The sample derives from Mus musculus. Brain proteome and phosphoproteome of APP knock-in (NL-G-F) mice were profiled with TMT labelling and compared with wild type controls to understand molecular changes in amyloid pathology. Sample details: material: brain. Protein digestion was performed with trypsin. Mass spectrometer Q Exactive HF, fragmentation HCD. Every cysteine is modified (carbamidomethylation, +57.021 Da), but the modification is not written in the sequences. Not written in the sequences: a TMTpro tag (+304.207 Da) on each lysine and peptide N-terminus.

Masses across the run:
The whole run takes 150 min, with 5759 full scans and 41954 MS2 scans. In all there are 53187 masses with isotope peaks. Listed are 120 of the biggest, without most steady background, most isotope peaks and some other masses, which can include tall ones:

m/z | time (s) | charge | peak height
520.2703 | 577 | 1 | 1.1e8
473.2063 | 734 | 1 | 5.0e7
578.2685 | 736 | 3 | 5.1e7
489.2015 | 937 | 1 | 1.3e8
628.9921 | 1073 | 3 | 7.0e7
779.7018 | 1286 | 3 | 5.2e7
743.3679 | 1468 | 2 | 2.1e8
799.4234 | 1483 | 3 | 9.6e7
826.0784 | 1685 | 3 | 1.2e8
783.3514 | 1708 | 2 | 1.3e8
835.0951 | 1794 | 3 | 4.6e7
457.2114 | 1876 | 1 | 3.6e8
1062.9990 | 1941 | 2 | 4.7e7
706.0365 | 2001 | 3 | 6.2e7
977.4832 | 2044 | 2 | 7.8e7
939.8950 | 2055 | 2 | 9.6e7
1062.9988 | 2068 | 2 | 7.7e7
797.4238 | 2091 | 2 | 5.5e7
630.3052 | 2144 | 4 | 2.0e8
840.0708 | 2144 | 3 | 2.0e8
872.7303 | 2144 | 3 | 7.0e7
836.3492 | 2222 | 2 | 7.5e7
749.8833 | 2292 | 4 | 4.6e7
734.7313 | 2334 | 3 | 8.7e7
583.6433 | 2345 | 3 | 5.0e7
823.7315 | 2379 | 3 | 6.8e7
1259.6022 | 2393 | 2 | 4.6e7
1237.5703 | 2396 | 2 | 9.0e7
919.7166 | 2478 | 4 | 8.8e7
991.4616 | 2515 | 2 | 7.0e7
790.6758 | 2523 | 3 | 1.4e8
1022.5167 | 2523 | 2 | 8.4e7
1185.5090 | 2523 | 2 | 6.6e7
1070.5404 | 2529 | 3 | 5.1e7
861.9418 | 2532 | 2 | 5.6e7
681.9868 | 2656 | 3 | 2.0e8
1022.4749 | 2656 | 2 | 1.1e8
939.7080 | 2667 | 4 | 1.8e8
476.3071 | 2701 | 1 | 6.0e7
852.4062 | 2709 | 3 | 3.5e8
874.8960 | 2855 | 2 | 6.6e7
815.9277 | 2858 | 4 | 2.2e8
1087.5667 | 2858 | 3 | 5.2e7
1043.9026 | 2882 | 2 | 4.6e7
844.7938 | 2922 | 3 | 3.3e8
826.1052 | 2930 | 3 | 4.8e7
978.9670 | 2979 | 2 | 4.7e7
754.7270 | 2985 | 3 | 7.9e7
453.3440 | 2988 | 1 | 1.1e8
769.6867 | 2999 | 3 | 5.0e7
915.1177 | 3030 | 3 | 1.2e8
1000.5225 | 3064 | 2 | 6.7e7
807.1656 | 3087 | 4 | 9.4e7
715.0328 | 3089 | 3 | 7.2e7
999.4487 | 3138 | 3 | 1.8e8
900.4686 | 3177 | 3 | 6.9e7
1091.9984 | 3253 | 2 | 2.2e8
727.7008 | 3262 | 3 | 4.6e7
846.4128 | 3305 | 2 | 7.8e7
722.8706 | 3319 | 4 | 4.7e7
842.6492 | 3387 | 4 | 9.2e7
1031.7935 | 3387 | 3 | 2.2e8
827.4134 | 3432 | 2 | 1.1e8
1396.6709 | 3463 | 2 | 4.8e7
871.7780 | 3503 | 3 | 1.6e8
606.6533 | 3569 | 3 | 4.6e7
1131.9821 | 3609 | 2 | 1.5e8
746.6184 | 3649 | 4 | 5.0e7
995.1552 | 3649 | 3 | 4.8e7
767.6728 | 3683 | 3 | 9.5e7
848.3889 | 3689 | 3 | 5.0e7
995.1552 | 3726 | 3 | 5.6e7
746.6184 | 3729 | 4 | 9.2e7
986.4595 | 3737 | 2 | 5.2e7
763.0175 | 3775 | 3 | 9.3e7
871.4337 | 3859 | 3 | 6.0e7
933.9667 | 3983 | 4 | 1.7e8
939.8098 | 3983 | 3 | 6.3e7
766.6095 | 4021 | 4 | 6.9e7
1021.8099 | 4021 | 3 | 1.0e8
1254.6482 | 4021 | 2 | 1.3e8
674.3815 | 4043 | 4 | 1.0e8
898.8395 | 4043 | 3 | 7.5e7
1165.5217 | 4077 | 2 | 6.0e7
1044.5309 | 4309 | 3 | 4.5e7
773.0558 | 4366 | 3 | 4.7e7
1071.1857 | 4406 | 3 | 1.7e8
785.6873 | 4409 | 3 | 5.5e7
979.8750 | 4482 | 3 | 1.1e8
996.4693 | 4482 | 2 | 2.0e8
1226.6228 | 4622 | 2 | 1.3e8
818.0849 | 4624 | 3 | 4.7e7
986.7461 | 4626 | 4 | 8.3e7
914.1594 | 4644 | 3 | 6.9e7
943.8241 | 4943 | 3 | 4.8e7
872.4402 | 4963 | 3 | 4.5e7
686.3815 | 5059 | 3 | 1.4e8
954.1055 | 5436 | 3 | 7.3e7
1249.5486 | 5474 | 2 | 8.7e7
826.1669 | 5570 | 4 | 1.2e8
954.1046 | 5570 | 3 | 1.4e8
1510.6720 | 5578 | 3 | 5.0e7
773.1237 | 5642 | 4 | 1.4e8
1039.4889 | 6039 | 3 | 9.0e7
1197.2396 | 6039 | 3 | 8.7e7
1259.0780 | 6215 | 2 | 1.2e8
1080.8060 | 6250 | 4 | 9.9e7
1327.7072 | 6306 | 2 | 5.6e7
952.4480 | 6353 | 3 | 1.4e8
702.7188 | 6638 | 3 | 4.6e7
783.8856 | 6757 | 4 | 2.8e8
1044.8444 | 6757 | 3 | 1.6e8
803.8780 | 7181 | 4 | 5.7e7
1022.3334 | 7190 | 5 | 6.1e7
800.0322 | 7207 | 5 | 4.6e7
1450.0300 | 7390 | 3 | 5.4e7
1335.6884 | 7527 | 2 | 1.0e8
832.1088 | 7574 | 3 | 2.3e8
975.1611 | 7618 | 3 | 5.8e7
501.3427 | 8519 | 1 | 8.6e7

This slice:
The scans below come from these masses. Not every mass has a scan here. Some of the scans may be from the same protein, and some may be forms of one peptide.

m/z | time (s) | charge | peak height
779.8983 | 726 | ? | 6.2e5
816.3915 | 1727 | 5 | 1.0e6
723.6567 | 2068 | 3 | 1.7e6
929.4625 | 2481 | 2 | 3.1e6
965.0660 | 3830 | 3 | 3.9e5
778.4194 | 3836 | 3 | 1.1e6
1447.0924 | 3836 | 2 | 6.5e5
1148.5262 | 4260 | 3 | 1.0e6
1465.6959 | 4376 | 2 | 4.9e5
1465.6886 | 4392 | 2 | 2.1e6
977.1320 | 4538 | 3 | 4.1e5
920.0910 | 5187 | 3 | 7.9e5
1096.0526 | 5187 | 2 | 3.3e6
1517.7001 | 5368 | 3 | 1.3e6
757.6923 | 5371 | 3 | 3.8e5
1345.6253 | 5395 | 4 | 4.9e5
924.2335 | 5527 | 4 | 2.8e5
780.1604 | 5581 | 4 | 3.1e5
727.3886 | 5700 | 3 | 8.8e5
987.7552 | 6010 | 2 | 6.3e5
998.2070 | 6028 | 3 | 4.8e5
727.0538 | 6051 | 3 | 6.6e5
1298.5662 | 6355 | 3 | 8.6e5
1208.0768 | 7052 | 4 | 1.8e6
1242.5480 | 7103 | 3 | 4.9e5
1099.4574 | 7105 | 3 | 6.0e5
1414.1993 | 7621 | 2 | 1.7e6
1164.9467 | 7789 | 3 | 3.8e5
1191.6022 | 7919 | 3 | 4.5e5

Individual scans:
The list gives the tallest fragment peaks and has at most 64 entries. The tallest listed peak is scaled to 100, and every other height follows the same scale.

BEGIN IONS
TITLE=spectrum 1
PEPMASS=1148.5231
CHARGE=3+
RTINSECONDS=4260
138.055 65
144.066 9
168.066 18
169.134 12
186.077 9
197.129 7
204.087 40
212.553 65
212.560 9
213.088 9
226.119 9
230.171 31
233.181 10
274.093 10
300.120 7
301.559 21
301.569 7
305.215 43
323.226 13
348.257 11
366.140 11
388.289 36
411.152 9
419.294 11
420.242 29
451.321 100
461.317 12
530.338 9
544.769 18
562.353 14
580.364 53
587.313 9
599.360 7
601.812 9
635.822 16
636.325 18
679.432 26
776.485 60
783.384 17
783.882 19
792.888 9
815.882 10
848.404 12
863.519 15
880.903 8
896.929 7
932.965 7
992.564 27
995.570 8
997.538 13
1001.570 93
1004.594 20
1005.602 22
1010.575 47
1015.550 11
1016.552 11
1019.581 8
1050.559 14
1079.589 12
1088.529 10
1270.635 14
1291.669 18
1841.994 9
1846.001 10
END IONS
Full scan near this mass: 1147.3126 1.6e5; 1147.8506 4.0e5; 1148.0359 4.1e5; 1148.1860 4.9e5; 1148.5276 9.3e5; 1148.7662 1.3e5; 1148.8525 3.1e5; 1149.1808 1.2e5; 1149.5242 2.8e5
Explained peaks:
451.32	y1 +K
580.36	y2 +E
679.43	y3 +V
776.49	y4 +P
863.52	y5 +S
992.56	y6 +E
1079.59	y7 +S
1291.67	y9 +PD
420.24	b1 +D
562.35	y2-H2O
1088.53	b7-H3PO4
544.77	b7-H3PO4 2+
300.12	int PDS
305.22	whole tag
Likeliest peptide: DENERAS(ph)LS(ph)PM(ox)DEPVPDSESPVEK via the M+2 peak
P(correct): 90%
Protein: Microtubule-associated protein 1B (Map1b, P14873)

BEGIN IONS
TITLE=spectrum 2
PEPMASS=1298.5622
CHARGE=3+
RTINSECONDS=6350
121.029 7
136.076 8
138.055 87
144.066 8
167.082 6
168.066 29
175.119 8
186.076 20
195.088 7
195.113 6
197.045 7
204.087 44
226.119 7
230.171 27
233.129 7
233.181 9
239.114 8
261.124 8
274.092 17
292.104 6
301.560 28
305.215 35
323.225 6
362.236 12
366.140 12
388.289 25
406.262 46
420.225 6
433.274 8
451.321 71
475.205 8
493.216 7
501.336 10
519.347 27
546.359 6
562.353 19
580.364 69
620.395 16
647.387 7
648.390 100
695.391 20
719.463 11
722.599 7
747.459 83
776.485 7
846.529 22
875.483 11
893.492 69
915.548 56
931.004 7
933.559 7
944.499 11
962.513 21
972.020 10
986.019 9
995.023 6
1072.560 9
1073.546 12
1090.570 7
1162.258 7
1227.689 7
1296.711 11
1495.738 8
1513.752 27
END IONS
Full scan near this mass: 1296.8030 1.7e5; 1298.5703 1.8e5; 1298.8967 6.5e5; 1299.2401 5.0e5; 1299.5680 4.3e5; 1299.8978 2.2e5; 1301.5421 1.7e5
Explained peaks:
451.32	y1 +K
580.36	y2 +E
695.39	y3 +D
893.49	y5 +PT
406.26	b1 +T
519.35	b2 +L
648.39	b3 +E
747.46	b4 +V
846.53	b5 +V
933.56	b6 +S
562.35	y2-H2O
875.48	y5-H2O
962.51	y6-H3PO4
1090.57	y7-H3PO4
1513.75	y10-H3PO4
501.34	b2-H2O
915.55	b6-H2O
1227.69	b9-H3PO4
620.40	a3
719.46	a4
195.09	int GH
233.13	int PY-CO
239.11	int HT
261.12	int PY
136.08	imm Y
305.22	whole tag
Likeliest peptide: TLEVVSPS(ph)QS(ph)VTGS(ph)AGHTPYYQS(ph)PTDEK
P(correct): 35%
Could also be: TLEVVSPS(ph)QS(ph)VT(ph)GSAGHTPYYQS(ph)PTDEK [25%]; TLEVVSPS(ph)QSVT(ph)GS(ph)AGHTPYYQS(ph)PTDEK [25%]; TLEVVSPSQS(ph)VT(ph)GS(ph)AGHTPYYQS(ph)PTDEK [5%]
Protein: Microtubule-associated protein 1B (Map1b, P14873)

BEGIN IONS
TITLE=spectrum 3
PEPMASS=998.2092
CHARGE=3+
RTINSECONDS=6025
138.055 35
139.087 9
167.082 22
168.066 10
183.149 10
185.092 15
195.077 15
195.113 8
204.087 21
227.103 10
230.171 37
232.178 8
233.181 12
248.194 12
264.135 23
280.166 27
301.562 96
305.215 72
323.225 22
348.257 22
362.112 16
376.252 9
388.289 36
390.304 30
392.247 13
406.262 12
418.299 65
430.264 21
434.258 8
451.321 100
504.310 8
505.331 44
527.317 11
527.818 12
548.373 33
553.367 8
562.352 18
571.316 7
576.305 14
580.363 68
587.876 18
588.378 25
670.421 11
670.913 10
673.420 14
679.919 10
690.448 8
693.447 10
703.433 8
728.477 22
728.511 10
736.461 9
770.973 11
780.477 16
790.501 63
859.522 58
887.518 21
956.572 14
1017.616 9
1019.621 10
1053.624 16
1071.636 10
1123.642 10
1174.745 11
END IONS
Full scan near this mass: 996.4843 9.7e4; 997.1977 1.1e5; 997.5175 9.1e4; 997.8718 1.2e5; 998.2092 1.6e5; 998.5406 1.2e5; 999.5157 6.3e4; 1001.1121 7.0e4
Explained peaks:
451.32	y1 +K
580.36	y2 +E
693.45	y3 +I
790.50	y4 +P
576.31	y7 2+ +PPS(ph)
418.30	b1 +L
505.33	b2 +S
673.42	b4 +PA
553.37	b5 2+ +K
562.35	y2-H2O
859.52	y5-H3PO4
430.26	y5-H3PO4 2+
956.57	y6-H3PO4
1053.62	y7-H3PO4
527.32	y7-H3PO4 2+
1174.75	b6-H3PO4
587.88	b6-H3PO4 2+
679.92	b8-H3PO4 2+
736.46	b9-H3PO4 2+
390.30	a1
167.08	int SP-H2O
185.09	int SP
195.11	int PP
362.11	int PPS(ph)
305.22	whole tag
527.82	y7-H3PO4 2+ isotope
588.38	b6-H3PO4 2+ isotope
Likeliest peptide: LSPAKS(ph)PSLSPSPPS(ph)PIEK via the M+1 peak
P(correct): 98%
Protein: Microtubule-associated protein 1B (Map1b, P14873)

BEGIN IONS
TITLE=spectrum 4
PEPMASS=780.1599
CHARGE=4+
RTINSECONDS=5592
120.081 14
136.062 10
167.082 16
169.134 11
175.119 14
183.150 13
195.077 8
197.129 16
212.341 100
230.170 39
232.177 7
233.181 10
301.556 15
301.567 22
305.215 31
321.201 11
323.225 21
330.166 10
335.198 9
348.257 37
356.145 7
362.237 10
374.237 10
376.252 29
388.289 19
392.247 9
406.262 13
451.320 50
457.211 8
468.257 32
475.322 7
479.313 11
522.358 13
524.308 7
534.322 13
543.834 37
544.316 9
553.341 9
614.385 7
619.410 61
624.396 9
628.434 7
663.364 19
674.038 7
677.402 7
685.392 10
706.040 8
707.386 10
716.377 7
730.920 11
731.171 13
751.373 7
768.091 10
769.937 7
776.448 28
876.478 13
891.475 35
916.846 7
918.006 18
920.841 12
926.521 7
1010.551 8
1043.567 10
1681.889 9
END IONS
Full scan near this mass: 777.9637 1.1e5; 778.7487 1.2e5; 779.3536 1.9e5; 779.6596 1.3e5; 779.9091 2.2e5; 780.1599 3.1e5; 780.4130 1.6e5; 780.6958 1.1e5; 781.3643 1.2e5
Explained peaks:
451.32	y1 +K
522.36	y2 +A
619.41	y3 +P
376.25	b1 +A
534.32	b3 +SA
663.36	b4 +E
776.45	b5 +L
891.48	b6 +D
479.31	y6-H3PO4 2+
543.83	y7-H3PO4 2+
918.01	b12-H3PO4 2+
348.26	a1
305.22	whole tag
Likeliest peptide: ASAELDIKDVS(ph)DERLS(ph)PAK via the M+1 peak
P(correct): 99%
Protein: Microtubule-associated protein 1B (Map1b, P14873)

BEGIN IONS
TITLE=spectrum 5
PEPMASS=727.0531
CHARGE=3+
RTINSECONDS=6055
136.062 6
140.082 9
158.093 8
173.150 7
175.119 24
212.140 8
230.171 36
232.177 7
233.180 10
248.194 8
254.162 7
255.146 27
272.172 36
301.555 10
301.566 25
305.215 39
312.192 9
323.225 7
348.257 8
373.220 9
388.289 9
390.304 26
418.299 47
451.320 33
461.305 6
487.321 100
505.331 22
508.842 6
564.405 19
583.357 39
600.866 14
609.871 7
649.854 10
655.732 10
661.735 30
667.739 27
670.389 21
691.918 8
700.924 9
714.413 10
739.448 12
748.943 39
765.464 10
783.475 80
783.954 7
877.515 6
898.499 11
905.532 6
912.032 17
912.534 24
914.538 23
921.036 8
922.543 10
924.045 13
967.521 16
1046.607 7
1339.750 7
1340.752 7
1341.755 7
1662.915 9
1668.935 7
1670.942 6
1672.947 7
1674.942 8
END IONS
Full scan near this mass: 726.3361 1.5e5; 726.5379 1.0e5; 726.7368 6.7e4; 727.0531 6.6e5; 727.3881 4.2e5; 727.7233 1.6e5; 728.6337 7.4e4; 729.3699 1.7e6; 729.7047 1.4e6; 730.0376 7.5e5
Explained peaks:
175.12	y1 +R
272.17	y2 +P
373.22	y3 +T
583.36	y5 +PL
670.39	y6 +S
783.48	y7 +I
898.50	y8 +D
418.30	b1 +L
158.09	y1-NH3
254.16	y2-H2O
255.15	y2-NH3
765.46	y7-H2O
967.52	y9-H3PO4
748.94	y11-H3PO4 2+
487.32	b2-H3PO4
508.84	b4-H3PO4 2+
649.85	b6-H3PO4 2+
390.30	a1
312.19	int PLT
305.22	whole tag
Likeliest peptide: LS(ph)PKS(ph)DISPLTPR
P(correct): 99%
Protein: Microtubule-associated protein 1B (Map1b, P14873)

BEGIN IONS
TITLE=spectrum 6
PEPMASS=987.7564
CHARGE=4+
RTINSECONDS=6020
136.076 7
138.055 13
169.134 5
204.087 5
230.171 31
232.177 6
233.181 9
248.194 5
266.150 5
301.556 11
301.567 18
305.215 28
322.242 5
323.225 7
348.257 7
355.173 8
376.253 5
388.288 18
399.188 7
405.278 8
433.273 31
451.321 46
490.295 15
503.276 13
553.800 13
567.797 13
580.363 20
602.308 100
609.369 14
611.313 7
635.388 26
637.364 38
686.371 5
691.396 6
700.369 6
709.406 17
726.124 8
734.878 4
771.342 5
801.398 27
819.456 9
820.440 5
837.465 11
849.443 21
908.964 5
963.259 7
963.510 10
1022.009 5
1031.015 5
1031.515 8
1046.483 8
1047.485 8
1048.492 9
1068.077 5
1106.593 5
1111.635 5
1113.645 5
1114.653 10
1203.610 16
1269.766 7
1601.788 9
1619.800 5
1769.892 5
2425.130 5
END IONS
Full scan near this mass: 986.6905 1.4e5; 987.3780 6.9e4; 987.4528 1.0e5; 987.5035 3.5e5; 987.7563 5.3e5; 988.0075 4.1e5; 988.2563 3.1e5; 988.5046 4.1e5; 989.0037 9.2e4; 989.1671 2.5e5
Explained peaks:
451.32	y1 +K
580.36	y2 +E
709.41	y3 +E
837.47	y4 +Q
1269.77	y5 +K
635.39	y5 2+
1068.08	y13 2+
433.27	b1 +Q
490.30	b2 +G
637.36	b3 +F
849.44	b5 +PD
503.28	b6 2+ +R
567.80	b7 2+ +E
1619.80	b23 2+
691.40	y3-H2O
819.46	y4-H2O
820.44	y4-NH3
1203.61	b8-H3PO4
602.31	b8-H3PO4 2+
700.37	b10-H3PO4 2+
1601.79	b12-H3PO4
801.40	b12-H3PO4 2+
1031.02	b17-H3PO4 2+
405.28	a1
609.37	a3
399.19	int PVSD
136.08	imm Y
305.22	whole tag
1031.52	b17-H3PO4 2+ isotope
Likeliest peptide: QGFPDRES(ph)PVSDLTSTGLYQDKQEEK via the M+1 peak
P(correct): 99%
Protein: Microtubule-associated protein 1B (Map1b, P14873)

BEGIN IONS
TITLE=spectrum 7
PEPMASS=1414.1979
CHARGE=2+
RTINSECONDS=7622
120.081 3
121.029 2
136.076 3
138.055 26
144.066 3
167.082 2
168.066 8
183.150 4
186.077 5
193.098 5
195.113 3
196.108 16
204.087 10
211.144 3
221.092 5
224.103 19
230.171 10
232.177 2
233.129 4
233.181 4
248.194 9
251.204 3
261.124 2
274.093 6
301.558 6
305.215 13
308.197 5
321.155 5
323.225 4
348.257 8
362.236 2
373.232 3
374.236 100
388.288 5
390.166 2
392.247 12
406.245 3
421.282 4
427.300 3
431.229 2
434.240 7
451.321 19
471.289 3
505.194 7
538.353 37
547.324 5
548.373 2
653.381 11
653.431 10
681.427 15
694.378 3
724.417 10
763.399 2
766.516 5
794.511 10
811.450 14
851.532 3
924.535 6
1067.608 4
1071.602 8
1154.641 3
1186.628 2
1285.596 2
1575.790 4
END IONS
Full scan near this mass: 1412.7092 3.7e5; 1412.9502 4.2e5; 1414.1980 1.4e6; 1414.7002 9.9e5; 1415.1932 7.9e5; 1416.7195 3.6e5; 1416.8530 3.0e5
Explained peaks:
451.32	y1 +K
538.35	y2 +S
653.38	y3 +D
724.42	y4 +A
811.45	y5 +S
924.54	y6 +L
1071.60	y7 +F
1186.63	y8 +D
1575.79	y11 +PYE
471.29	b2-H3PO4
681.43	b4-H3PO4
794.51	b5-H3PO4
851.53	b6-H3PO4
1067.61	b8-H3PO4
1154.64	b9-H3PO4
308.20	int PPL
390.17	int PYE
421.28	int PPLL
505.19	int PYED
120.08	imm F
136.08	imm Y
305.22	whole tag
Likeliest peptide: S(ph)PPLLGSESPYEDFLSADSK
P(correct): 99%
Protein: Microtubule-associated protein 1B (Map1b, P14873)

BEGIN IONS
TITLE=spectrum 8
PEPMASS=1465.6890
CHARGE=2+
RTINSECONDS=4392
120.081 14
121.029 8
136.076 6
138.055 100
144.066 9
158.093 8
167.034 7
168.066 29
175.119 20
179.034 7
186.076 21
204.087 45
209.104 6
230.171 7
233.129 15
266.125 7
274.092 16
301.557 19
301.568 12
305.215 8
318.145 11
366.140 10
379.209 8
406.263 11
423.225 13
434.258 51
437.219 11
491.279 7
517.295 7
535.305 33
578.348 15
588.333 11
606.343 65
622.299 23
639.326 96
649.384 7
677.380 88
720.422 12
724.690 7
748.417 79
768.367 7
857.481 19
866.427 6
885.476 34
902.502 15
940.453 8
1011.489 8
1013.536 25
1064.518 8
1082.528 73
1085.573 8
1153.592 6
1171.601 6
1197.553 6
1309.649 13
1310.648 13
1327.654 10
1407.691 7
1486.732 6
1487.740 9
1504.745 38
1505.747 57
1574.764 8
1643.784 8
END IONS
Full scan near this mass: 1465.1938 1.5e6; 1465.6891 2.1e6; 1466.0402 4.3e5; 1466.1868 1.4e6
Explained peaks:
175.12	y1 +R
379.21	y3 +GF
639.33	y5 +PY
768.37	y6 +E
940.45	y8 +TA
1011.49	y9 +A
1082.53	y10 +A
1197.55	y11 +D
1310.65	y12 +I
1407.69	y13 +P
1504.75	y14 +P
434.26	b1 +E
535.31	b2 +T
606.34	b3 +A
677.38	b4 +A
748.42	b5 +A
885.48	b6 +H
1013.54	b7 +Q
1171.60	b9 +AS
158.09	y1-NH3
622.30	y5-NH3
1064.52	y10-H2O
1486.73	y14-H2O
517.30	b2-H2O
588.33	b3-H2O
1153.59	b9-H2O
1327.65	b11-H3PO4
406.26	a1
578.35	a3
649.38	a4
720.42	a5
857.48	a6
209.10	int AH
266.13	int HQ
318.15	int PYG
423.23	int PPID
120.08	imm F
136.08	imm Y
305.22	whole tag
1487.74	y14-H2O isotope
1505.75	y14 isotope
Likeliest peptide: ETAAAHQASSS(ph)PPIDAATAEPYGFR via the M+1 peak
P(correct): 90%
Could also be: ETAAAHQASS(ph)SPPIDAATAEPYGFR via the M+1 peak [5%]
Protein: Microtubule-associated protein 1B (Map1b, P14873)

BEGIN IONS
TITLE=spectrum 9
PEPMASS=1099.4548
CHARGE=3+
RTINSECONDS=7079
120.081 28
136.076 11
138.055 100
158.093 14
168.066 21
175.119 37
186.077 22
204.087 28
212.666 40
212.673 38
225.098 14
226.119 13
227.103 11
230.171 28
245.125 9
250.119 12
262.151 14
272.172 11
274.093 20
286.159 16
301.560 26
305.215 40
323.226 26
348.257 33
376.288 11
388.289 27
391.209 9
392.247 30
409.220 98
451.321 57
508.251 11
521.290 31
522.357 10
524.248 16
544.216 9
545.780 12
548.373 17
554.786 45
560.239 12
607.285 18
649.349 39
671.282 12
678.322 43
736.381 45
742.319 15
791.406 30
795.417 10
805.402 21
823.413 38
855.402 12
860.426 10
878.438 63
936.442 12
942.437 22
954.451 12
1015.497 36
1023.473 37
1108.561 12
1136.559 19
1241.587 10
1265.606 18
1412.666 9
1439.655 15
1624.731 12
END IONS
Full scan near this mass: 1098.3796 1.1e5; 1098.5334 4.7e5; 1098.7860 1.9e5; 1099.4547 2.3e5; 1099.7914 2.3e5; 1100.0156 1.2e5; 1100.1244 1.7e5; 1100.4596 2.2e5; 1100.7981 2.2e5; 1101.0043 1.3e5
Explained peaks:
175.12	y1 +R
262.15	y2 +S
409.22	y3 +F
524.25	y4 +D
671.28	y5 +M(ox)
742.32	y6 +A
855.40	y7 +L
942.44	y8 +S
392.25	b1 +S
521.29	b2 +E
649.35	b3 +Q
736.38	b4 +S
823.41	b5 +S
954.45	b6 +M
158.09	y1-NH3
245.13	y2-NH3
391.21	y3-H2O
607.29	y5-CH4SO
678.32	y6-CH4SO
791.41	y7-CH4SO
878.44	y8-CH4SO
1015.50	y9-CH4SO
1241.59	y11-CH4SO
805.40	b5-H2O
936.44	b6-H2O
1023.47	b7-H3PO4
1136.56	b8-H3PO4
1265.61	b9-H3PO4
1412.67	b10-H3PO4
795.42	a5
120.08	imm F
305.22	whole tag
Likeliest peptide: SEQSSMS(ph)IEFGQES(ph)PEHSLAM(ox)DFSR
P(correct): 98%
Protein: Microtubule-associated protein 1B (Map1b, P14873)

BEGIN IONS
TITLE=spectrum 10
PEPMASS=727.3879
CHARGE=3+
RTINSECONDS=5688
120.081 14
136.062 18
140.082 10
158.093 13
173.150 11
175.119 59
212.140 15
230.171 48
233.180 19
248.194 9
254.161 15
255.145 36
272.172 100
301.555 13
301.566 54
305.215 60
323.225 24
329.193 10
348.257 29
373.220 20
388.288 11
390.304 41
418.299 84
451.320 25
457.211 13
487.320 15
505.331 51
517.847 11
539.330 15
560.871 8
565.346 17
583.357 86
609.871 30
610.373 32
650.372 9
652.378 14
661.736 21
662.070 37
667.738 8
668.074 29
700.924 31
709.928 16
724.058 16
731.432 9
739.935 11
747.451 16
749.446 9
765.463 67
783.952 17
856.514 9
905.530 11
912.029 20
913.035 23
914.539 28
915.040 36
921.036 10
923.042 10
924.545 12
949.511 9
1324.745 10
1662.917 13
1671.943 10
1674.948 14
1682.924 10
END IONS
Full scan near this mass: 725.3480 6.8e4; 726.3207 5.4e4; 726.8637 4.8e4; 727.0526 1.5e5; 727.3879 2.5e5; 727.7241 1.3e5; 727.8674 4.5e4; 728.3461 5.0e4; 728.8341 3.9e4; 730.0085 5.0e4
Explained peaks:
175.12	y1 +R
272.17	y2 +P
373.22	y3 +T
583.36	y5 +PL
418.30	b1 +L
505.33	b2 +S
517.85	b4 2+ +PK
158.09	y1-NH3
254.16	y2-H2O
255.15	y2-NH3
565.35	y5-H2O
652.38	y6-H3PO4
765.46	y7-H3PO4
487.32	b2-H2O
609.87	b6-H3PO4 2+
390.30	a1
305.22	whole tag
610.37	b6-H3PO4 2+ isotope
Likeliest peptide: LSPKS(ph)DIS(ph)PLTPR via the M+1 peak
P(correct): 95%
Protein: Microtubule-associated protein 1B (Map1b, P14873)

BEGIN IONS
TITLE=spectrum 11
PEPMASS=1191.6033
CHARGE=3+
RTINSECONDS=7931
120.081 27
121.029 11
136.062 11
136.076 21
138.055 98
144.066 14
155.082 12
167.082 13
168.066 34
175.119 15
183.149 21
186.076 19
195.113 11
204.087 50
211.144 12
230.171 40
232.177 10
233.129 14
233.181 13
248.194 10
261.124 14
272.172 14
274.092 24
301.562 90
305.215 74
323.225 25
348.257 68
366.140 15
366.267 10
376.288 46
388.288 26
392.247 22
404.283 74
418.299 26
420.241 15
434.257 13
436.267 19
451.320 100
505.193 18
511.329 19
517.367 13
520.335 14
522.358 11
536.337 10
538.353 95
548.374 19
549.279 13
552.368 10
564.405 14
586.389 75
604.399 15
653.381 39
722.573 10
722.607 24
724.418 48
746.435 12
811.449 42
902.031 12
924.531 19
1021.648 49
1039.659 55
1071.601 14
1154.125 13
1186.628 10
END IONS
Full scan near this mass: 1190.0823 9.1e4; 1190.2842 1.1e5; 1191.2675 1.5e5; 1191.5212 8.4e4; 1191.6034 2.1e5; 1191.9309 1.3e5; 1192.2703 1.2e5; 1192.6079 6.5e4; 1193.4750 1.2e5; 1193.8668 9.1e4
Compared with scan 7, this peptide measures about 745.41 Da heavier. Recurring here: that scan's y1, y2, y3, y4, y5, y6, y7 and y8.
Explained peaks:
451.32	y1 +K
538.35	y2 +S
653.38	y3 +D
724.42	y4 +A
811.45	y5 +S
924.53	y6 +L
1071.60	y7 +F
1186.63	y8 +D
404.28	b1 +V
517.37	b2 +L
604.40	b3 +S
586.39	b3-H2O
1039.66	b7-H3PO4
376.29	a1
505.19	int PYED
120.08	imm F
136.08	imm Y
305.22	whole tag
Likeliest peptide: VLSPLRS(ph)PPLLGSES(ph)PYEDFLSADSK
P(correct): 60%
Could also be: VLSPLRS(ph)PPLLGS(ph)ESPYEDFLSADSK [15%]; VLS(ph)PLRSPPLLGSES(ph)PYEDFLSADSK [5%]
Protein: Microtubule-associated protein 1B (Map1b, P14873), if the peptide is right

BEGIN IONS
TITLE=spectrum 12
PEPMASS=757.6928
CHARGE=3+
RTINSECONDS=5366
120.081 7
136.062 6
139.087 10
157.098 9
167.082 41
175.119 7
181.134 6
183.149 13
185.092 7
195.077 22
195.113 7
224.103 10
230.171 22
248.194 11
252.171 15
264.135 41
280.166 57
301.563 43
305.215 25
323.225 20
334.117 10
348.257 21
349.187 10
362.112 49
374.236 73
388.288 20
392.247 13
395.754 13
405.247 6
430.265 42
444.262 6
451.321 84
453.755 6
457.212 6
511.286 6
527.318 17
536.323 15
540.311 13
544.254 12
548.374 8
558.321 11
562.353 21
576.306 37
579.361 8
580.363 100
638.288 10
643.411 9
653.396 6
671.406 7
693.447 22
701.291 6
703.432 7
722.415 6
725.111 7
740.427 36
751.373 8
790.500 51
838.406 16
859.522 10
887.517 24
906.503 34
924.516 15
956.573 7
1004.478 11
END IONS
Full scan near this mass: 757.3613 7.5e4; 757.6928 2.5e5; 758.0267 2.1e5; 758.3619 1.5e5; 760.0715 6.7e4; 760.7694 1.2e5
Explained peaks:
451.32	y1 +K
580.36	y2 +E
693.45	y3 +I
790.50	y4 +P
395.75	y4 2+
576.31	y7 2+ +PPS(ph)
562.35	y2-H2O
859.52	y5-H3PO4
430.27	y5-H3PO4 2+
956.57	y6-H3PO4
527.32	y7-H3PO4 2+
558.32	b3-H3PO4
638.29	b3-H2O
671.41	b4-H3PO4
751.37	b4-H2O
838.41	b5-H3PO4
362.11	int PPS(ph)
701.29	int PPS(ph)PIE
305.22	whole tag
Likeliest peptide: S(ph)PSLS(ph)PSPPS(ph)PIEK
P(correct): 70%
Could also be: SPS(ph)LS(ph)PSPPS(ph)PIEK [25%]
Protein: Microtubule-associated protein 1B (Map1b, P14873)

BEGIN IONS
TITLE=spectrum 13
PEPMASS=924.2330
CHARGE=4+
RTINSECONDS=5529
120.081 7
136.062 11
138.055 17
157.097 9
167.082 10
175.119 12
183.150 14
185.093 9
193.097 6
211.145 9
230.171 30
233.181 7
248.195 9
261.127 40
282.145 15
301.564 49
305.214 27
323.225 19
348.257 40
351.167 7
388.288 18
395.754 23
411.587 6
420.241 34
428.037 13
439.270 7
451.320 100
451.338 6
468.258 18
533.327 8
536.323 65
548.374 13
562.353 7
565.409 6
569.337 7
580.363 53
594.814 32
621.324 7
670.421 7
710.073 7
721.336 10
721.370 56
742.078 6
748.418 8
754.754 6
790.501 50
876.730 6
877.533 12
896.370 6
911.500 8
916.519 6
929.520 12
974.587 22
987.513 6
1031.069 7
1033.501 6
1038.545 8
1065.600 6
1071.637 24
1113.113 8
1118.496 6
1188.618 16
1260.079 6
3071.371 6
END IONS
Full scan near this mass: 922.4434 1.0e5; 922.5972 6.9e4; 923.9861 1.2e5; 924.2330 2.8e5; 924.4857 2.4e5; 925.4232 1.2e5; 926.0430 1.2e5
Explained peaks:
451.32	y1 +K
580.36	y2 +E
790.50	y4 +PI
395.75	y4 2+
877.53	y5 +S
439.27	y5 2+
974.59	y6 +P
1071.64	y7 +P
536.32	y7 2+
420.24	b1 +D
721.37	b4 +VSD
987.51	b12 2+
562.35	y2-H2O
1188.62	b8-H3PO4
594.81	b8-H3PO4 2+
157.10	int SP-CO
167.08	int SP-H2O
183.15	int PI-CO
185.09	int SP
211.15	int PI
282.15	int PSP
621.32	int PPSPIE
305.21	whole tag
Likeliest peptide: DVSDERLS(ph)PAKSPSLS(ph)PSPPSPIEK via the M+1 peak
P(correct): 40%
Could also be: DVSDERLS(ph)PAKSPSLSPS(ph)PPSPIEK via the M+1 peak [30%]; DVSDERLS(ph)PAKSPS(ph)LSPSPPSPIEK via the M+1 peak [10%]; DVSDERLS(ph)PAKS(ph)PSLSPSPPSPIEK via the M+1 peak [5%]
Protein: Microtubule-associated protein 1B (Map1b, P14873)

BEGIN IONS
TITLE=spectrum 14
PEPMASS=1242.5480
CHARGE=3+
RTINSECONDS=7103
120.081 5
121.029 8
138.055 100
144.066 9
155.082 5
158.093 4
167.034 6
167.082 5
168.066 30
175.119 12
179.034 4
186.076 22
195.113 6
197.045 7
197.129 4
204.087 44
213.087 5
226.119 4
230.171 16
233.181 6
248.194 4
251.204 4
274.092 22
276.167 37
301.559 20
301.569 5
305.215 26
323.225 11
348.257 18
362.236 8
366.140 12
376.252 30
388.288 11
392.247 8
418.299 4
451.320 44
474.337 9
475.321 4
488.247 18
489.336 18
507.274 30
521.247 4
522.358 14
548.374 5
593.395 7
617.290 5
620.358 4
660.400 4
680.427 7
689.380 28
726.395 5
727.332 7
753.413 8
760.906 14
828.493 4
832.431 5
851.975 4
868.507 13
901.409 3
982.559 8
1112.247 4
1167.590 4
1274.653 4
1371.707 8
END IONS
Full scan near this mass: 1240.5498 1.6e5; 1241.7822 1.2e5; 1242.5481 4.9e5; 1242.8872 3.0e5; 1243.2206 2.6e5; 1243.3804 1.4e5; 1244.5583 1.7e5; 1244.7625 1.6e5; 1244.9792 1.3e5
Explained peaks:
451.32	y1 +K
522.36	y2 +A
593.40	y3 +A
680.43	y4 +S
868.51	y6 +ST
1274.65	y10
1371.71	y11 +P
392.25	b1 +S
507.27	b2 +D
620.36	b3 +I
689.38	b4-H3PO4
120.08	imm F
305.22	whole tag
Likeliest peptide: SDIS(ph)PLT(ph)PRESS(ph)PLYS(ph)PGFSDSTSAAK
P(correct): 35%
Could also be: SDIS(ph)PLT(ph)PRES(ph)S(ph)PLYSPGFSDSTSAAK [15%]; SDIS(ph)PLT(ph)PRES(ph)SPLYS(ph)PGFSDSTSAAK [10%]; SDIS(ph)PLTPRES(ph)S(ph)PLYS(ph)PGFSDSTSAAK [10%]
Protein: Microtubule-associated protein 1B (Map1b, P14873), if the peptide is right

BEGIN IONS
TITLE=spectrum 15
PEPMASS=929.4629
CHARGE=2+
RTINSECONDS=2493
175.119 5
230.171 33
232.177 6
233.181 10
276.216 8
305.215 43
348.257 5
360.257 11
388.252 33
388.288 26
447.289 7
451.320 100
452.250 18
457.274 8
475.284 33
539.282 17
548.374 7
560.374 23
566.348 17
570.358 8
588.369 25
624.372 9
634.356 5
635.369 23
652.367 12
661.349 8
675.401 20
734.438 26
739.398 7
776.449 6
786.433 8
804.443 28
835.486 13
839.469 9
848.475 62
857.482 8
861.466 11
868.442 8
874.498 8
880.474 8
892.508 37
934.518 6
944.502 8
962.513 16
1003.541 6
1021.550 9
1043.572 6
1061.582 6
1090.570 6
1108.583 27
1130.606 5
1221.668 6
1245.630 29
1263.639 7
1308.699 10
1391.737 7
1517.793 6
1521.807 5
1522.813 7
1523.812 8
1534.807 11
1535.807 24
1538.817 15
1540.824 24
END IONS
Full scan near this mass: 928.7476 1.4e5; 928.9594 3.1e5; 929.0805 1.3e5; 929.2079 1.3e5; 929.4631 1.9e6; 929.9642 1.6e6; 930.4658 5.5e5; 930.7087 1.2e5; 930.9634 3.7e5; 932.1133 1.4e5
Explained peaks:
451.32	y1 +K
566.35	y2 +D
452.25	b1 +M(ox)
539.28	b2 +S
652.37	b3 +I
739.40	b4 +S
868.44	b5 +E
635.37	y3-H3PO4
734.44	y4-H3PO4
835.49	y5-H3PO4
892.51	y6-H3PO4
1021.55	y7-H3PO4
1108.58	y8-H3PO4
1221.67	y9-H3PO4
1308.70	y10-H3PO4
475.28	b2-CH4SO
588.37	b3-CH4SO
634.36	b3-H2O
675.40	b4-CH4SO
804.44	b5-CH4SO
861.47	b6-CH4SO
962.51	b7-CH4SO
1061.58	b8-CH4SO
624.37	a3
880.47	parent-H3PO4 2+
305.22	whole tag
Likeliest peptide: M(ox)SISEGTVS(ph)DK
P(correct): 98%
Protein: Microtubule-associated protein 1B (Map1b, P14873)

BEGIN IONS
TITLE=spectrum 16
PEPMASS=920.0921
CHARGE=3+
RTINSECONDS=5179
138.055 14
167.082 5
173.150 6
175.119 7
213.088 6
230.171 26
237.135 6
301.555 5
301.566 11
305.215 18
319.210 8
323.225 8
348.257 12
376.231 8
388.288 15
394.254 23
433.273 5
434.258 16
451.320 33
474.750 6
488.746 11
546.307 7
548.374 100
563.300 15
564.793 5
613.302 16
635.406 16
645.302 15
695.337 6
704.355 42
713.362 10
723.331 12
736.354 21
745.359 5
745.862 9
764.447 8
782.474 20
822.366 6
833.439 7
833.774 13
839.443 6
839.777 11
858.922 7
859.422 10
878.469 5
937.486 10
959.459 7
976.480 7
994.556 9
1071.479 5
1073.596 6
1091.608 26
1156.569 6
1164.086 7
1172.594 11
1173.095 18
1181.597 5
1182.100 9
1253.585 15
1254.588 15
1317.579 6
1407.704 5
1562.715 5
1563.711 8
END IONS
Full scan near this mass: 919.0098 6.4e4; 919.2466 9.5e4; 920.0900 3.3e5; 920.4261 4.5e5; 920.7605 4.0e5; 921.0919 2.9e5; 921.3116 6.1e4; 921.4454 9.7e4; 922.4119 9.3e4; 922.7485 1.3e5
Explained peaks:
451.32	y1 +K
548.37	y2 +P
635.41	y3 +S
782.47	y4 +F
994.56	y6 +PD
1091.61	y7 +P
546.31	y7 2+
434.26	b1 +E
563.30	b2 +E
723.33	b3 +C
976.48	b5 +PR
488.75	b5 2+
1073.60	y7-H2O
959.46	b5-NH3
1156.57	b7-CH4SO
645.30	b8-H3PO4 2+
695.34	a3
305.22	whole tag
Likeliest peptide: EECPRPM(ox)S(ph)IS(ph)PPDFSPK
P(correct): 99%
Protein: Microtubule-associated protein 1B (Map1b, P14873)

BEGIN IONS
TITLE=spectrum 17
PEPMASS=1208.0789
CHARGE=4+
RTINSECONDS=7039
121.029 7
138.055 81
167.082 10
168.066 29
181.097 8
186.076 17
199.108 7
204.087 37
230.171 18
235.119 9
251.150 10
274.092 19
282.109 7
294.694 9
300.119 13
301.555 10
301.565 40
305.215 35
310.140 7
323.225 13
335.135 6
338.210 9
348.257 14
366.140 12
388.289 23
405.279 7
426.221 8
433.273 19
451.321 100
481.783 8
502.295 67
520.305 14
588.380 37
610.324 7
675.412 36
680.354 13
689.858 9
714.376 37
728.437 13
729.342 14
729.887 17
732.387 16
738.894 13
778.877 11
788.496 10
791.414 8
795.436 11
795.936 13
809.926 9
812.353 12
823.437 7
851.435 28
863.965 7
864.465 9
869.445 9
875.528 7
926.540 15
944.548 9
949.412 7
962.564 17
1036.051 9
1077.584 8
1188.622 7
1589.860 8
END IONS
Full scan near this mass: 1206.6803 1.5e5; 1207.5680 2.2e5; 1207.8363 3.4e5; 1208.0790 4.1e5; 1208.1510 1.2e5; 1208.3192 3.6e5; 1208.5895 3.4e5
Explained peaks:
451.32	y1 +K
588.38	y2 +H
294.69	y2 2+
675.41	y3 +S
338.21	y3 2+
788.50	y4 +L
875.53	y5 +S
962.56	y6 +S
481.78	y6 2+
1077.58	y7 +D
433.27	b1 +Q
812.35	b4 +S(ph)PD
949.41	b5 +H
680.35	b16 3+
944.55	y6-H2O
1188.62	y8-NH3
502.30	b2-H3PO4
714.38	b4-H3PO4
851.44	b5-H3PO4
426.22	b5-H3PO4 2+
610.32	b9-H3PO4 2+
729.34	b11-H2O 2+
738.89	b12-H3PO4 2+
778.88	b12-H2O 2+
1589.86	b13-H3PO4
795.44	b13-H3PO4 2+
863.97	b14-H3PO4 2+
405.28	a1
181.10	int PT-H2O
199.11	int PT
235.12	int HP
251.15	int LH
282.11	int PSD-H2O
300.12	int PSD
305.22	whole tag
795.94	b13-H3PO4 2+ isotope
864.47	b14-H3PO4 2+ isotope
Likeliest peptide: QS(ph)PDHPTLGASVLHITENGPTEVDYS(ph)PSDIQDSSLSHK via the M+2 peak
P(correct): 40%
Could also be: QS(ph)PDHPTLGASVLHITENGPTEVDYSPS(ph)DIQDSSLSHK via the M+2 peak [15%]; QS(ph)PDHPTLGASVLHIT(ph)ENGPTEVDYSPSDIQDSSLSHK via the M+2 peak [10%]; QS(ph)PDHPTLGASVLHITENGPTEVDY(ph)SPSDIQDSSLSHK via the M+2 peak [10%]
Protein: Microtubule-associated protein 1B (Map1b, P14873), if the peptide is right

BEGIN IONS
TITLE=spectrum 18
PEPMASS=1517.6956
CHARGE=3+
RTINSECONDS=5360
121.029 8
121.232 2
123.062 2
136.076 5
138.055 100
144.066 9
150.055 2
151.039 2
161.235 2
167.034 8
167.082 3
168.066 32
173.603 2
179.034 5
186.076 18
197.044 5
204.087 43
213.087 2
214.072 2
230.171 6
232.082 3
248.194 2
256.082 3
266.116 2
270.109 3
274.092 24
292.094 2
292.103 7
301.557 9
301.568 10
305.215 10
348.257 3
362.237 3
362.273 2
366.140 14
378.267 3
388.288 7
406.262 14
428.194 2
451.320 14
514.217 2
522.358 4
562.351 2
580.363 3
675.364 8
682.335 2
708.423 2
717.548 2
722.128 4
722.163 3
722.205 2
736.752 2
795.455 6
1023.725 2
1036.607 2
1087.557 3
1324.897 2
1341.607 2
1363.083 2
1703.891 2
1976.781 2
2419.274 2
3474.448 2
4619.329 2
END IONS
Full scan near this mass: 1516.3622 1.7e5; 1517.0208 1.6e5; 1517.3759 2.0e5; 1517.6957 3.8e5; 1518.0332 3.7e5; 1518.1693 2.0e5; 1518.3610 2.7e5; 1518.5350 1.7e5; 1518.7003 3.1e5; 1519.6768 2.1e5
Explained peaks:
451.32	y1 +K
580.36	y2 +E
708.42	y3 +Q
795.46	y4 +S
1087.56	y6 +YE
406.26	b1 +T
675.36	b4 +PGD
562.35	y2-H2O
378.27	a1
136.08	imm Y
305.22	whole tag
Likeliest peptide: TPGDFNYAYQKPENAAGS(ph)PDEEDYDYESQEK via the M+1 peak
P(correct): 30%
Could also be: TPGDFNY(ph)AYQKPENAAGSPDEEDYDYESQEK via the M+1 peak [15%]; TPGDFNYAY(ph)QKPENAAGSPDEEDYDYESQEK via the M+1 peak [5%]
Protein: Microtubule-associated protein 1B (Map1b, P14873), if the peptide is right

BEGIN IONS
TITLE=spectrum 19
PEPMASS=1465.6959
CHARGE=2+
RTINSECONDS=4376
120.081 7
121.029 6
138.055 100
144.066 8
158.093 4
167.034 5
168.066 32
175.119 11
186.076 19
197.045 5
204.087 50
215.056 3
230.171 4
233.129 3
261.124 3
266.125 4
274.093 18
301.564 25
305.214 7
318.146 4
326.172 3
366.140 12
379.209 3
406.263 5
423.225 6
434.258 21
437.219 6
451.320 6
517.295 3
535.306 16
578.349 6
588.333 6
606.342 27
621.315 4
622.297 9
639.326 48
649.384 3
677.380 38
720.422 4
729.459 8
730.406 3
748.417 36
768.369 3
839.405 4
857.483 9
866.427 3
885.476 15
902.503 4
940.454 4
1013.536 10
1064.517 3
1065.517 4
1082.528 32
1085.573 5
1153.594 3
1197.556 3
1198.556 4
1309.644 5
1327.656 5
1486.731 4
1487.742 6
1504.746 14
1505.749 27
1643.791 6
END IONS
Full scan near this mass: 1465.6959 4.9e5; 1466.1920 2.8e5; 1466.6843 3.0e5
Explained peaks:
175.12	y1 +R
379.21	y3 +GF
639.33	y5 +PY
768.37	y6 +E
839.41	y7 +A
940.45	y8 +T
1082.53	y10 +AA
1197.56	y11 +D
1504.75	y14 +PPI
434.26	b1 +E
535.31	b2 +T
606.34	b3 +A
677.38	b4 +A
748.42	b5 +A
885.48	b6 +H
1013.54	b7 +Q
158.09	y1-NH3
622.30	y5-NH3
1064.52	y10-H2O
1486.73	y14-H2O
517.30	b2-H2O
588.33	b3-H2O
730.41	b5-H2O
1153.59	b9-H2O
1327.66	b11-H3PO4
406.26	a1
578.35	a3
649.38	a4
720.42	a5
857.48	a6
233.13	int PY-CO
261.12	int PY
266.13	int HQ
318.15	int PYG
326.17	int PID
423.23	int PPID
120.08	imm F
305.21	whole tag
1065.52	y10-H2O isotope
1198.56	y11 isotope
1487.74	y14-H2O isotope
1505.75	y14 isotope
Likeliest peptide: ETAAAHQASSS(ph)PPIDAATAEPYGFR via the M+1 peak
P(correct): 75%
Could also be: ETAAAHQAS(ph)SSPPIDAATAEPYGFR via the M+1 peak [10%]; ETAAAHQASS(ph)SPPIDAATAEPYGFR via the M+1 peak [10%]
Protein: Microtubule-associated protein 1B (Map1b, P14873)

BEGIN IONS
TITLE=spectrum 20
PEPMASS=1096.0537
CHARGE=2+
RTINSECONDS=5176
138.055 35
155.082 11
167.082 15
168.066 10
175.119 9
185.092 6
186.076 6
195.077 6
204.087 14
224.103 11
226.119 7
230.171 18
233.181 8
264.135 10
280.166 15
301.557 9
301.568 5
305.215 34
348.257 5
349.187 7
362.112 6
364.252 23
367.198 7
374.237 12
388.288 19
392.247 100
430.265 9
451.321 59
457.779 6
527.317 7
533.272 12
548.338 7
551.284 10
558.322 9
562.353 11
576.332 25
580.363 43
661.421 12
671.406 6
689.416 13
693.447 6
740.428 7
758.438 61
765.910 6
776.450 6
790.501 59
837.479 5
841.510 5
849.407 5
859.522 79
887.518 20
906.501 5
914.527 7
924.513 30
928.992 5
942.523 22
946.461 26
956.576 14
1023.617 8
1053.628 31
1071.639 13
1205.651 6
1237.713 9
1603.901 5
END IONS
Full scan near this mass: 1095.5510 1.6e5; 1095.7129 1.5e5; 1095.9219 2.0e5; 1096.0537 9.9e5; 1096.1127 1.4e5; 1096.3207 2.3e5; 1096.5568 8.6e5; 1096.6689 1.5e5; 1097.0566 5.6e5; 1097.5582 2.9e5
Explained peaks:
451.32	y1 +K
580.36	y2 +E
693.45	y3 +I
790.50	y4 +P
392.25	b1 +S
576.33	b3 +PS
689.42	b4 +L
562.35	y2-H2O
859.52	y5-H3PO4
956.58	y6-H3PO4
1053.63	y7-H3PO4
527.32	y7-H3PO4 2+
1237.71	y9-H3PO4
558.32	b3-H2O
671.41	b4-H2O
758.44	b5-H3PO4
942.52	b7-H3PO4
364.25	a1
548.34	a3
661.42	a4
167.08	int PS-H2O
185.09	int PS
362.11	int PPS(ph)
305.22	whole tag
Likeliest peptide: SPSLS(ph)PSPPS(ph)PIEK
P(correct): 65%
Could also be: SPSLSPS(ph)PPS(ph)PIEK [30%]
Protein: Microtubule-associated protein 1B (Map1b, P14873)

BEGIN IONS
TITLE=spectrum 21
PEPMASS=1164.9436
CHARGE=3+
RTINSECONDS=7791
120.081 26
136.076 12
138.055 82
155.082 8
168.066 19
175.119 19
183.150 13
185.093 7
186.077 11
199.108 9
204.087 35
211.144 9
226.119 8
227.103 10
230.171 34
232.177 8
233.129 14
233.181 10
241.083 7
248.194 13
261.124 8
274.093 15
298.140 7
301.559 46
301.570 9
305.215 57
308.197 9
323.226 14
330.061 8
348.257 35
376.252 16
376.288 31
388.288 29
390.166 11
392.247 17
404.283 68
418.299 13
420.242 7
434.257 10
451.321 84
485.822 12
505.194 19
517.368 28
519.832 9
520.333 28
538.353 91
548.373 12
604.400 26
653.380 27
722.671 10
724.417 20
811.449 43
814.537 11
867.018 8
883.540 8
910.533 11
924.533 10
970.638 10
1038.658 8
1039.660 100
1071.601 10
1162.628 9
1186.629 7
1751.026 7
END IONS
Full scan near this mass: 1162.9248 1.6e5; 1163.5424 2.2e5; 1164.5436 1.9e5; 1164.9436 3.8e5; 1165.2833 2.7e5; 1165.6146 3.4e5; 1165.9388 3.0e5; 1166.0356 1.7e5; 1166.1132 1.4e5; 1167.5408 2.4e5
Against scan 7, this peptide measures about 665.43 Da heavier. Recurring here: scan 7's y1, y2, y3, y4, y5, y6, y7 and y8.
Explained peaks:
451.32	y1 +K
538.35	y2 +S
653.38	y3 +D
724.42	y4 +A
811.45	y5 +S
924.53	y6 +L
1071.60	y7 +F
1186.63	y8 +D
404.28	b1 +V
517.37	b2 +L
604.40	b3 +S
814.54	b5 +PL
970.64	b6 +R
485.82	b6 2+
1039.66	b7-H3PO4
867.02	b14-H3PO4 2+
910.53	b15-H3PO4 2+
1162.63	b19-H3PO4 2+
376.29	a1
183.15	int PL-CO
185.09	int SP
211.14	int PL
233.13	int PY-CO
261.12	int PY
308.20	int PPL
390.17	int PYE
505.19	int PYED
120.08	imm F
136.08	imm Y
305.22	whole tag
Likeliest peptide: VLSPLRS(ph)PPLLGSESPYEDFLSADSK
P(correct): 95%
Protein: Microtubule-associated protein 1B (Map1b, P14873)

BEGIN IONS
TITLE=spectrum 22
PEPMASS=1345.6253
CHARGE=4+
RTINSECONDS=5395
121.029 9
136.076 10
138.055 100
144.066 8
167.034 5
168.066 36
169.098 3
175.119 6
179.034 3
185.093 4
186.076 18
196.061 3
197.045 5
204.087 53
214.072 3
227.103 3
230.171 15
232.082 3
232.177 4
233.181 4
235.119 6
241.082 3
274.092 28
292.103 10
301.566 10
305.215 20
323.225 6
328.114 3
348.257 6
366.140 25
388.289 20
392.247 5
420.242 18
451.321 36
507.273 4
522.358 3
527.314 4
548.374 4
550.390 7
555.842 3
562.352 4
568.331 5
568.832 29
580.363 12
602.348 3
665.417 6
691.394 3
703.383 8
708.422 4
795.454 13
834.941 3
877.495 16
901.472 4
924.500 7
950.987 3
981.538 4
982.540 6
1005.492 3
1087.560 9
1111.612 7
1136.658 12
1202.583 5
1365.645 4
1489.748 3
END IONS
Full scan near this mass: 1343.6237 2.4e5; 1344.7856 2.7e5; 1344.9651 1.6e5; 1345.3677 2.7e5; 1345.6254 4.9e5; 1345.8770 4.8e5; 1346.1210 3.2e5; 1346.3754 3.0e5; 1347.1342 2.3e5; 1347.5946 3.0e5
Explained peaks:
451.32	y1 +K
580.36	y2 +E
708.42	y3 +Q
795.45	y4 +S
924.50	y5 +E
1087.56	y6 +Y
1202.58	y7 +D
1365.65	y8 +Y
420.24	b1 +D
507.27	b2 +S
527.31	b5 2+ +GGK
562.35	y2-H2O
691.39	y3-NH3
1136.66	b6-H3PO4
568.83	b6-H3PO4 2+
703.38	b9-H3PO4 2+
950.99	b13-H3PO4 2+
392.25	a1
136.08	imm Y
305.22	whole tag
Likeliest peptide: DSGGKT(ph)PGDFNYAYQKPENAAGS(ph)PDEEDYDYESQEK via the M+1 peak
P(correct): 75%
Could also be: DSGGKT(ph)PGDFNYAY(ph)QKPENAAGSPDEEDYDYESQEK via the M+1 peak [10%]
Protein: Microtubule-associated protein 1B (Map1b, P14873)

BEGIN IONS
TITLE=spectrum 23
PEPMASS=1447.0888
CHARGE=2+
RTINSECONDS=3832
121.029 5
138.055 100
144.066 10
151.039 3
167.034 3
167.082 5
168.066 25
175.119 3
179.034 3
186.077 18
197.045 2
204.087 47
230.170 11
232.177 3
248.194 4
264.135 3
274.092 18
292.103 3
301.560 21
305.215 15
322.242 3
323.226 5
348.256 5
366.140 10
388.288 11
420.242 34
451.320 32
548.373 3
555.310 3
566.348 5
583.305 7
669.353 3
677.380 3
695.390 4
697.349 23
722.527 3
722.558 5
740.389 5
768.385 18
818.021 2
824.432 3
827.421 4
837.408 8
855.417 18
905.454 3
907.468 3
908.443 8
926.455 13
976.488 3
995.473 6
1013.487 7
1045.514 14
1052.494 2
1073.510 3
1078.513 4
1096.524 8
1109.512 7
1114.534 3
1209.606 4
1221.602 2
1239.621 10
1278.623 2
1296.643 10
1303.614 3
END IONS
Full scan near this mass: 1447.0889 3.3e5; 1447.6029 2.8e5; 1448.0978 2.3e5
Explained peaks:
451.32	y1 +K
566.35	y2 +D
695.39	y3 +E
824.43	y4 +E
420.24	b1 +D
583.31	b2 +Y
697.35	b3 +N
768.39	b4 +A
855.42	b5 +S
926.46	b6 +A
1013.49	b7 +S
1114.53	b8 +T
677.38	y3-H2O
907.47	y5-CH4SO
837.41	b5-H2O
908.44	b6-H2O
995.47	b7-H2O
1096.52	b8-H2O
1209.61	b9-H2O
1296.64	b10-H3PO4
555.31	a2
669.35	a3
740.39	a4
827.42	a5
305.22	whole tag
Likeliest peptide: DYNASASTIS(ph)PPS(ph)S(ph)M(ox)EEDK
P(correct): 85%
Protein: Microtubule-associated protein 1B (Map1b, P14873)

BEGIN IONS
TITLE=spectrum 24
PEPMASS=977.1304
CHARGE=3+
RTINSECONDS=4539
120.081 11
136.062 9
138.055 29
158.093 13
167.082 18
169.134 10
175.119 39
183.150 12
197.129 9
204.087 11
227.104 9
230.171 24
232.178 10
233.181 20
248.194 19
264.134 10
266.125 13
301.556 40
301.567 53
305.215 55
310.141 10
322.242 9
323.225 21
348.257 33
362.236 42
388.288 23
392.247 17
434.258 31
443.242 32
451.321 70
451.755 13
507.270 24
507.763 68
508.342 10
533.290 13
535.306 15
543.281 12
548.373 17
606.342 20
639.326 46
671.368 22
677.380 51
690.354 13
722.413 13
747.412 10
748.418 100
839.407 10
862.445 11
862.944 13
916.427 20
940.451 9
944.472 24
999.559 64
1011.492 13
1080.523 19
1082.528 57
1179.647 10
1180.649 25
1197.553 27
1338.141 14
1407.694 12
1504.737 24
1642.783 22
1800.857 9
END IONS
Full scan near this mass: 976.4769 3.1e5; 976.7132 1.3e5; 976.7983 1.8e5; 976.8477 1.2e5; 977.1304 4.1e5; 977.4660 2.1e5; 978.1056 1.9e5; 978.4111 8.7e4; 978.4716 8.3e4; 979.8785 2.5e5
Explained peaks:
175.12	y1 +R
639.33	y5
839.41	y7 +AE
940.45	y8 +T
1011.49	y9 +A
1082.53	y10 +A
1197.55	y11 +D
1407.69	y13 +PI
1504.74	y14 +P
434.26	b1 +E
535.31	b2 +T
606.34	b3 +A
677.38	b4 +A
748.42	b5 +A
443.24	b6 2+ +H
507.27	b7 2+ +Q
158.09	y1-NH3
944.47	parent-H3PO4 3+
120.08	imm F
305.22	whole tag
Likeliest peptide: ETAAAHQASSS(ph)PPIDAATAEPYGFR
P(correct): 70%
Could also be: ETAAAHQAS(ph)SSPPIDAATAEPYGFR [15%]; ETAAAHQASS(ph)SPPIDAATAEPYGFR [15%]
Protein: Microtubule-associated protein 1B (Map1b, P14873)

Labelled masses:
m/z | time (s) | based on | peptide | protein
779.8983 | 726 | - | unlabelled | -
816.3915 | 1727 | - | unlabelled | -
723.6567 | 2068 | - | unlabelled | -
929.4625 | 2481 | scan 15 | M(ox)SISEGTVS(ph)DK | Map1b
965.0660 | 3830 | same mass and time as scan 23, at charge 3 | DYNASASTIS(ph)PPS(ph)S(ph)M(ox)EEDK | Map1b
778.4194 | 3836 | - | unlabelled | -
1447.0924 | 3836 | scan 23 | DYNASASTIS(ph)PPS(ph)S(ph)M(ox)EEDK | Map1b
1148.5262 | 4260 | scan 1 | DENERAS(ph)LS(ph)PM(ox)DEPVPDSESPVEK via the M+2 peak | Map1b
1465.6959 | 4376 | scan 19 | ETAAAHQASSS(ph)PPIDAATAEPYGFR via the M+1 peak (site uncertain) | Map1b
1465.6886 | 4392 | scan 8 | ETAAAHQASSS(ph)PPIDAATAEPYGFR via the M+1 peak (site uncertain) | Map1b
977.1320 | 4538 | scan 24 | ETAAAHQASSS(ph)PPIDAATAEPYGFR (site uncertain) | Map1b
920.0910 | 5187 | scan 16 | EECPRPM(ox)S(ph)IS(ph)PPDFSPK | Map1b
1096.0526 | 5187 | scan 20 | SPSLS(ph)PSPPS(ph)PIEK (site uncertain) | Map1b
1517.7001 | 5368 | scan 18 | TPGDFNYAYQKPENAAGS(ph)PDEEDYDYESQEK via the M+1 peak (only a guess) | Map1b, if the peptide is right
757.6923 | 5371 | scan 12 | S(ph)PSLS(ph)PSPPS(ph)PIEK (site uncertain) | Map1b
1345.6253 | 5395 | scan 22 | DSGGKT(ph)PGDFNYAYQKPENAAGS(ph)PDEEDYDYESQEK via the M+1 peak (site uncertain) | Map1b
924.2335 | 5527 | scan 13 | DVSDERLS(ph)PAKSPSLS(ph)PSPPSPIEK via the M+1 peak (site uncertain) | Map1b
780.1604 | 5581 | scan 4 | ASAELDIKDVS(ph)DERLS(ph)PAK via the M+1 peak | Map1b
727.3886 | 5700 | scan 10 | LSPKS(ph)DIS(ph)PLTPR via the M+1 peak | Map1b
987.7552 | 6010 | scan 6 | QGFPDRES(ph)PVSDLTSTGLYQDKQEEK via the M+1 peak | Map1b
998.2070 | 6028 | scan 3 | LSPAKS(ph)PSLSPSPPS(ph)PIEK via the M+1 peak | Map1b
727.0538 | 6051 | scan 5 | LS(ph)PKS(ph)DISPLTPR | Map1b
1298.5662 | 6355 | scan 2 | TLEVVSPS(ph)QS(ph)VTGS(ph)AGHTPYYQS(ph)PTDEK (site uncertain) | Map1b
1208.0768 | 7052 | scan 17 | QS(ph)PDHPTLGASVLHITENGPTEVDYS(ph)PSDIQDSSLSHK via the M+2 peak (only a guess) | Map1b, if the peptide is right
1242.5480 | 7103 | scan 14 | SDIS(ph)PLT(ph)PRESS(ph)PLYS(ph)PGFSDSTSAAK (only a guess) | Map1b, if the peptide is right
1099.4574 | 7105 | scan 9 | SEQSSMS(ph)IEFGQES(ph)PEHSLAM(ox)DFSR | Map1b
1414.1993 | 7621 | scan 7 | S(ph)PPLLGSESPYEDFLSADSK | Map1b
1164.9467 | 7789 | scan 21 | VLSPLRS(ph)PPLLGSESPYEDFLSADSK | Map1b
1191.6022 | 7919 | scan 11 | VLSPLRS(ph)PPLLGSES(ph)PYEDFLSADSK (uncertain) | Map1b, if the peptide is right

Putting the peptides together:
- Scans 1, 2, 3, 4, 5, 6, 7, 8, 9, 10, 12, 13, 15, 16, 19, 20, 21, 22, 23 and 24: 16 peptides of Microtubule-associated protein 1B (Map1b, P14873). These scans cover residues 1195-1213, 1232-1264, 1312-1339, 1365-1414, 1431-1456, 1515-1525, 1607-1623, 1636-1660, 1774-1786, 1805-1829 and 1855-1890 of its 2464 residues. Scans 11, 14, 17 and 18 may belong here too.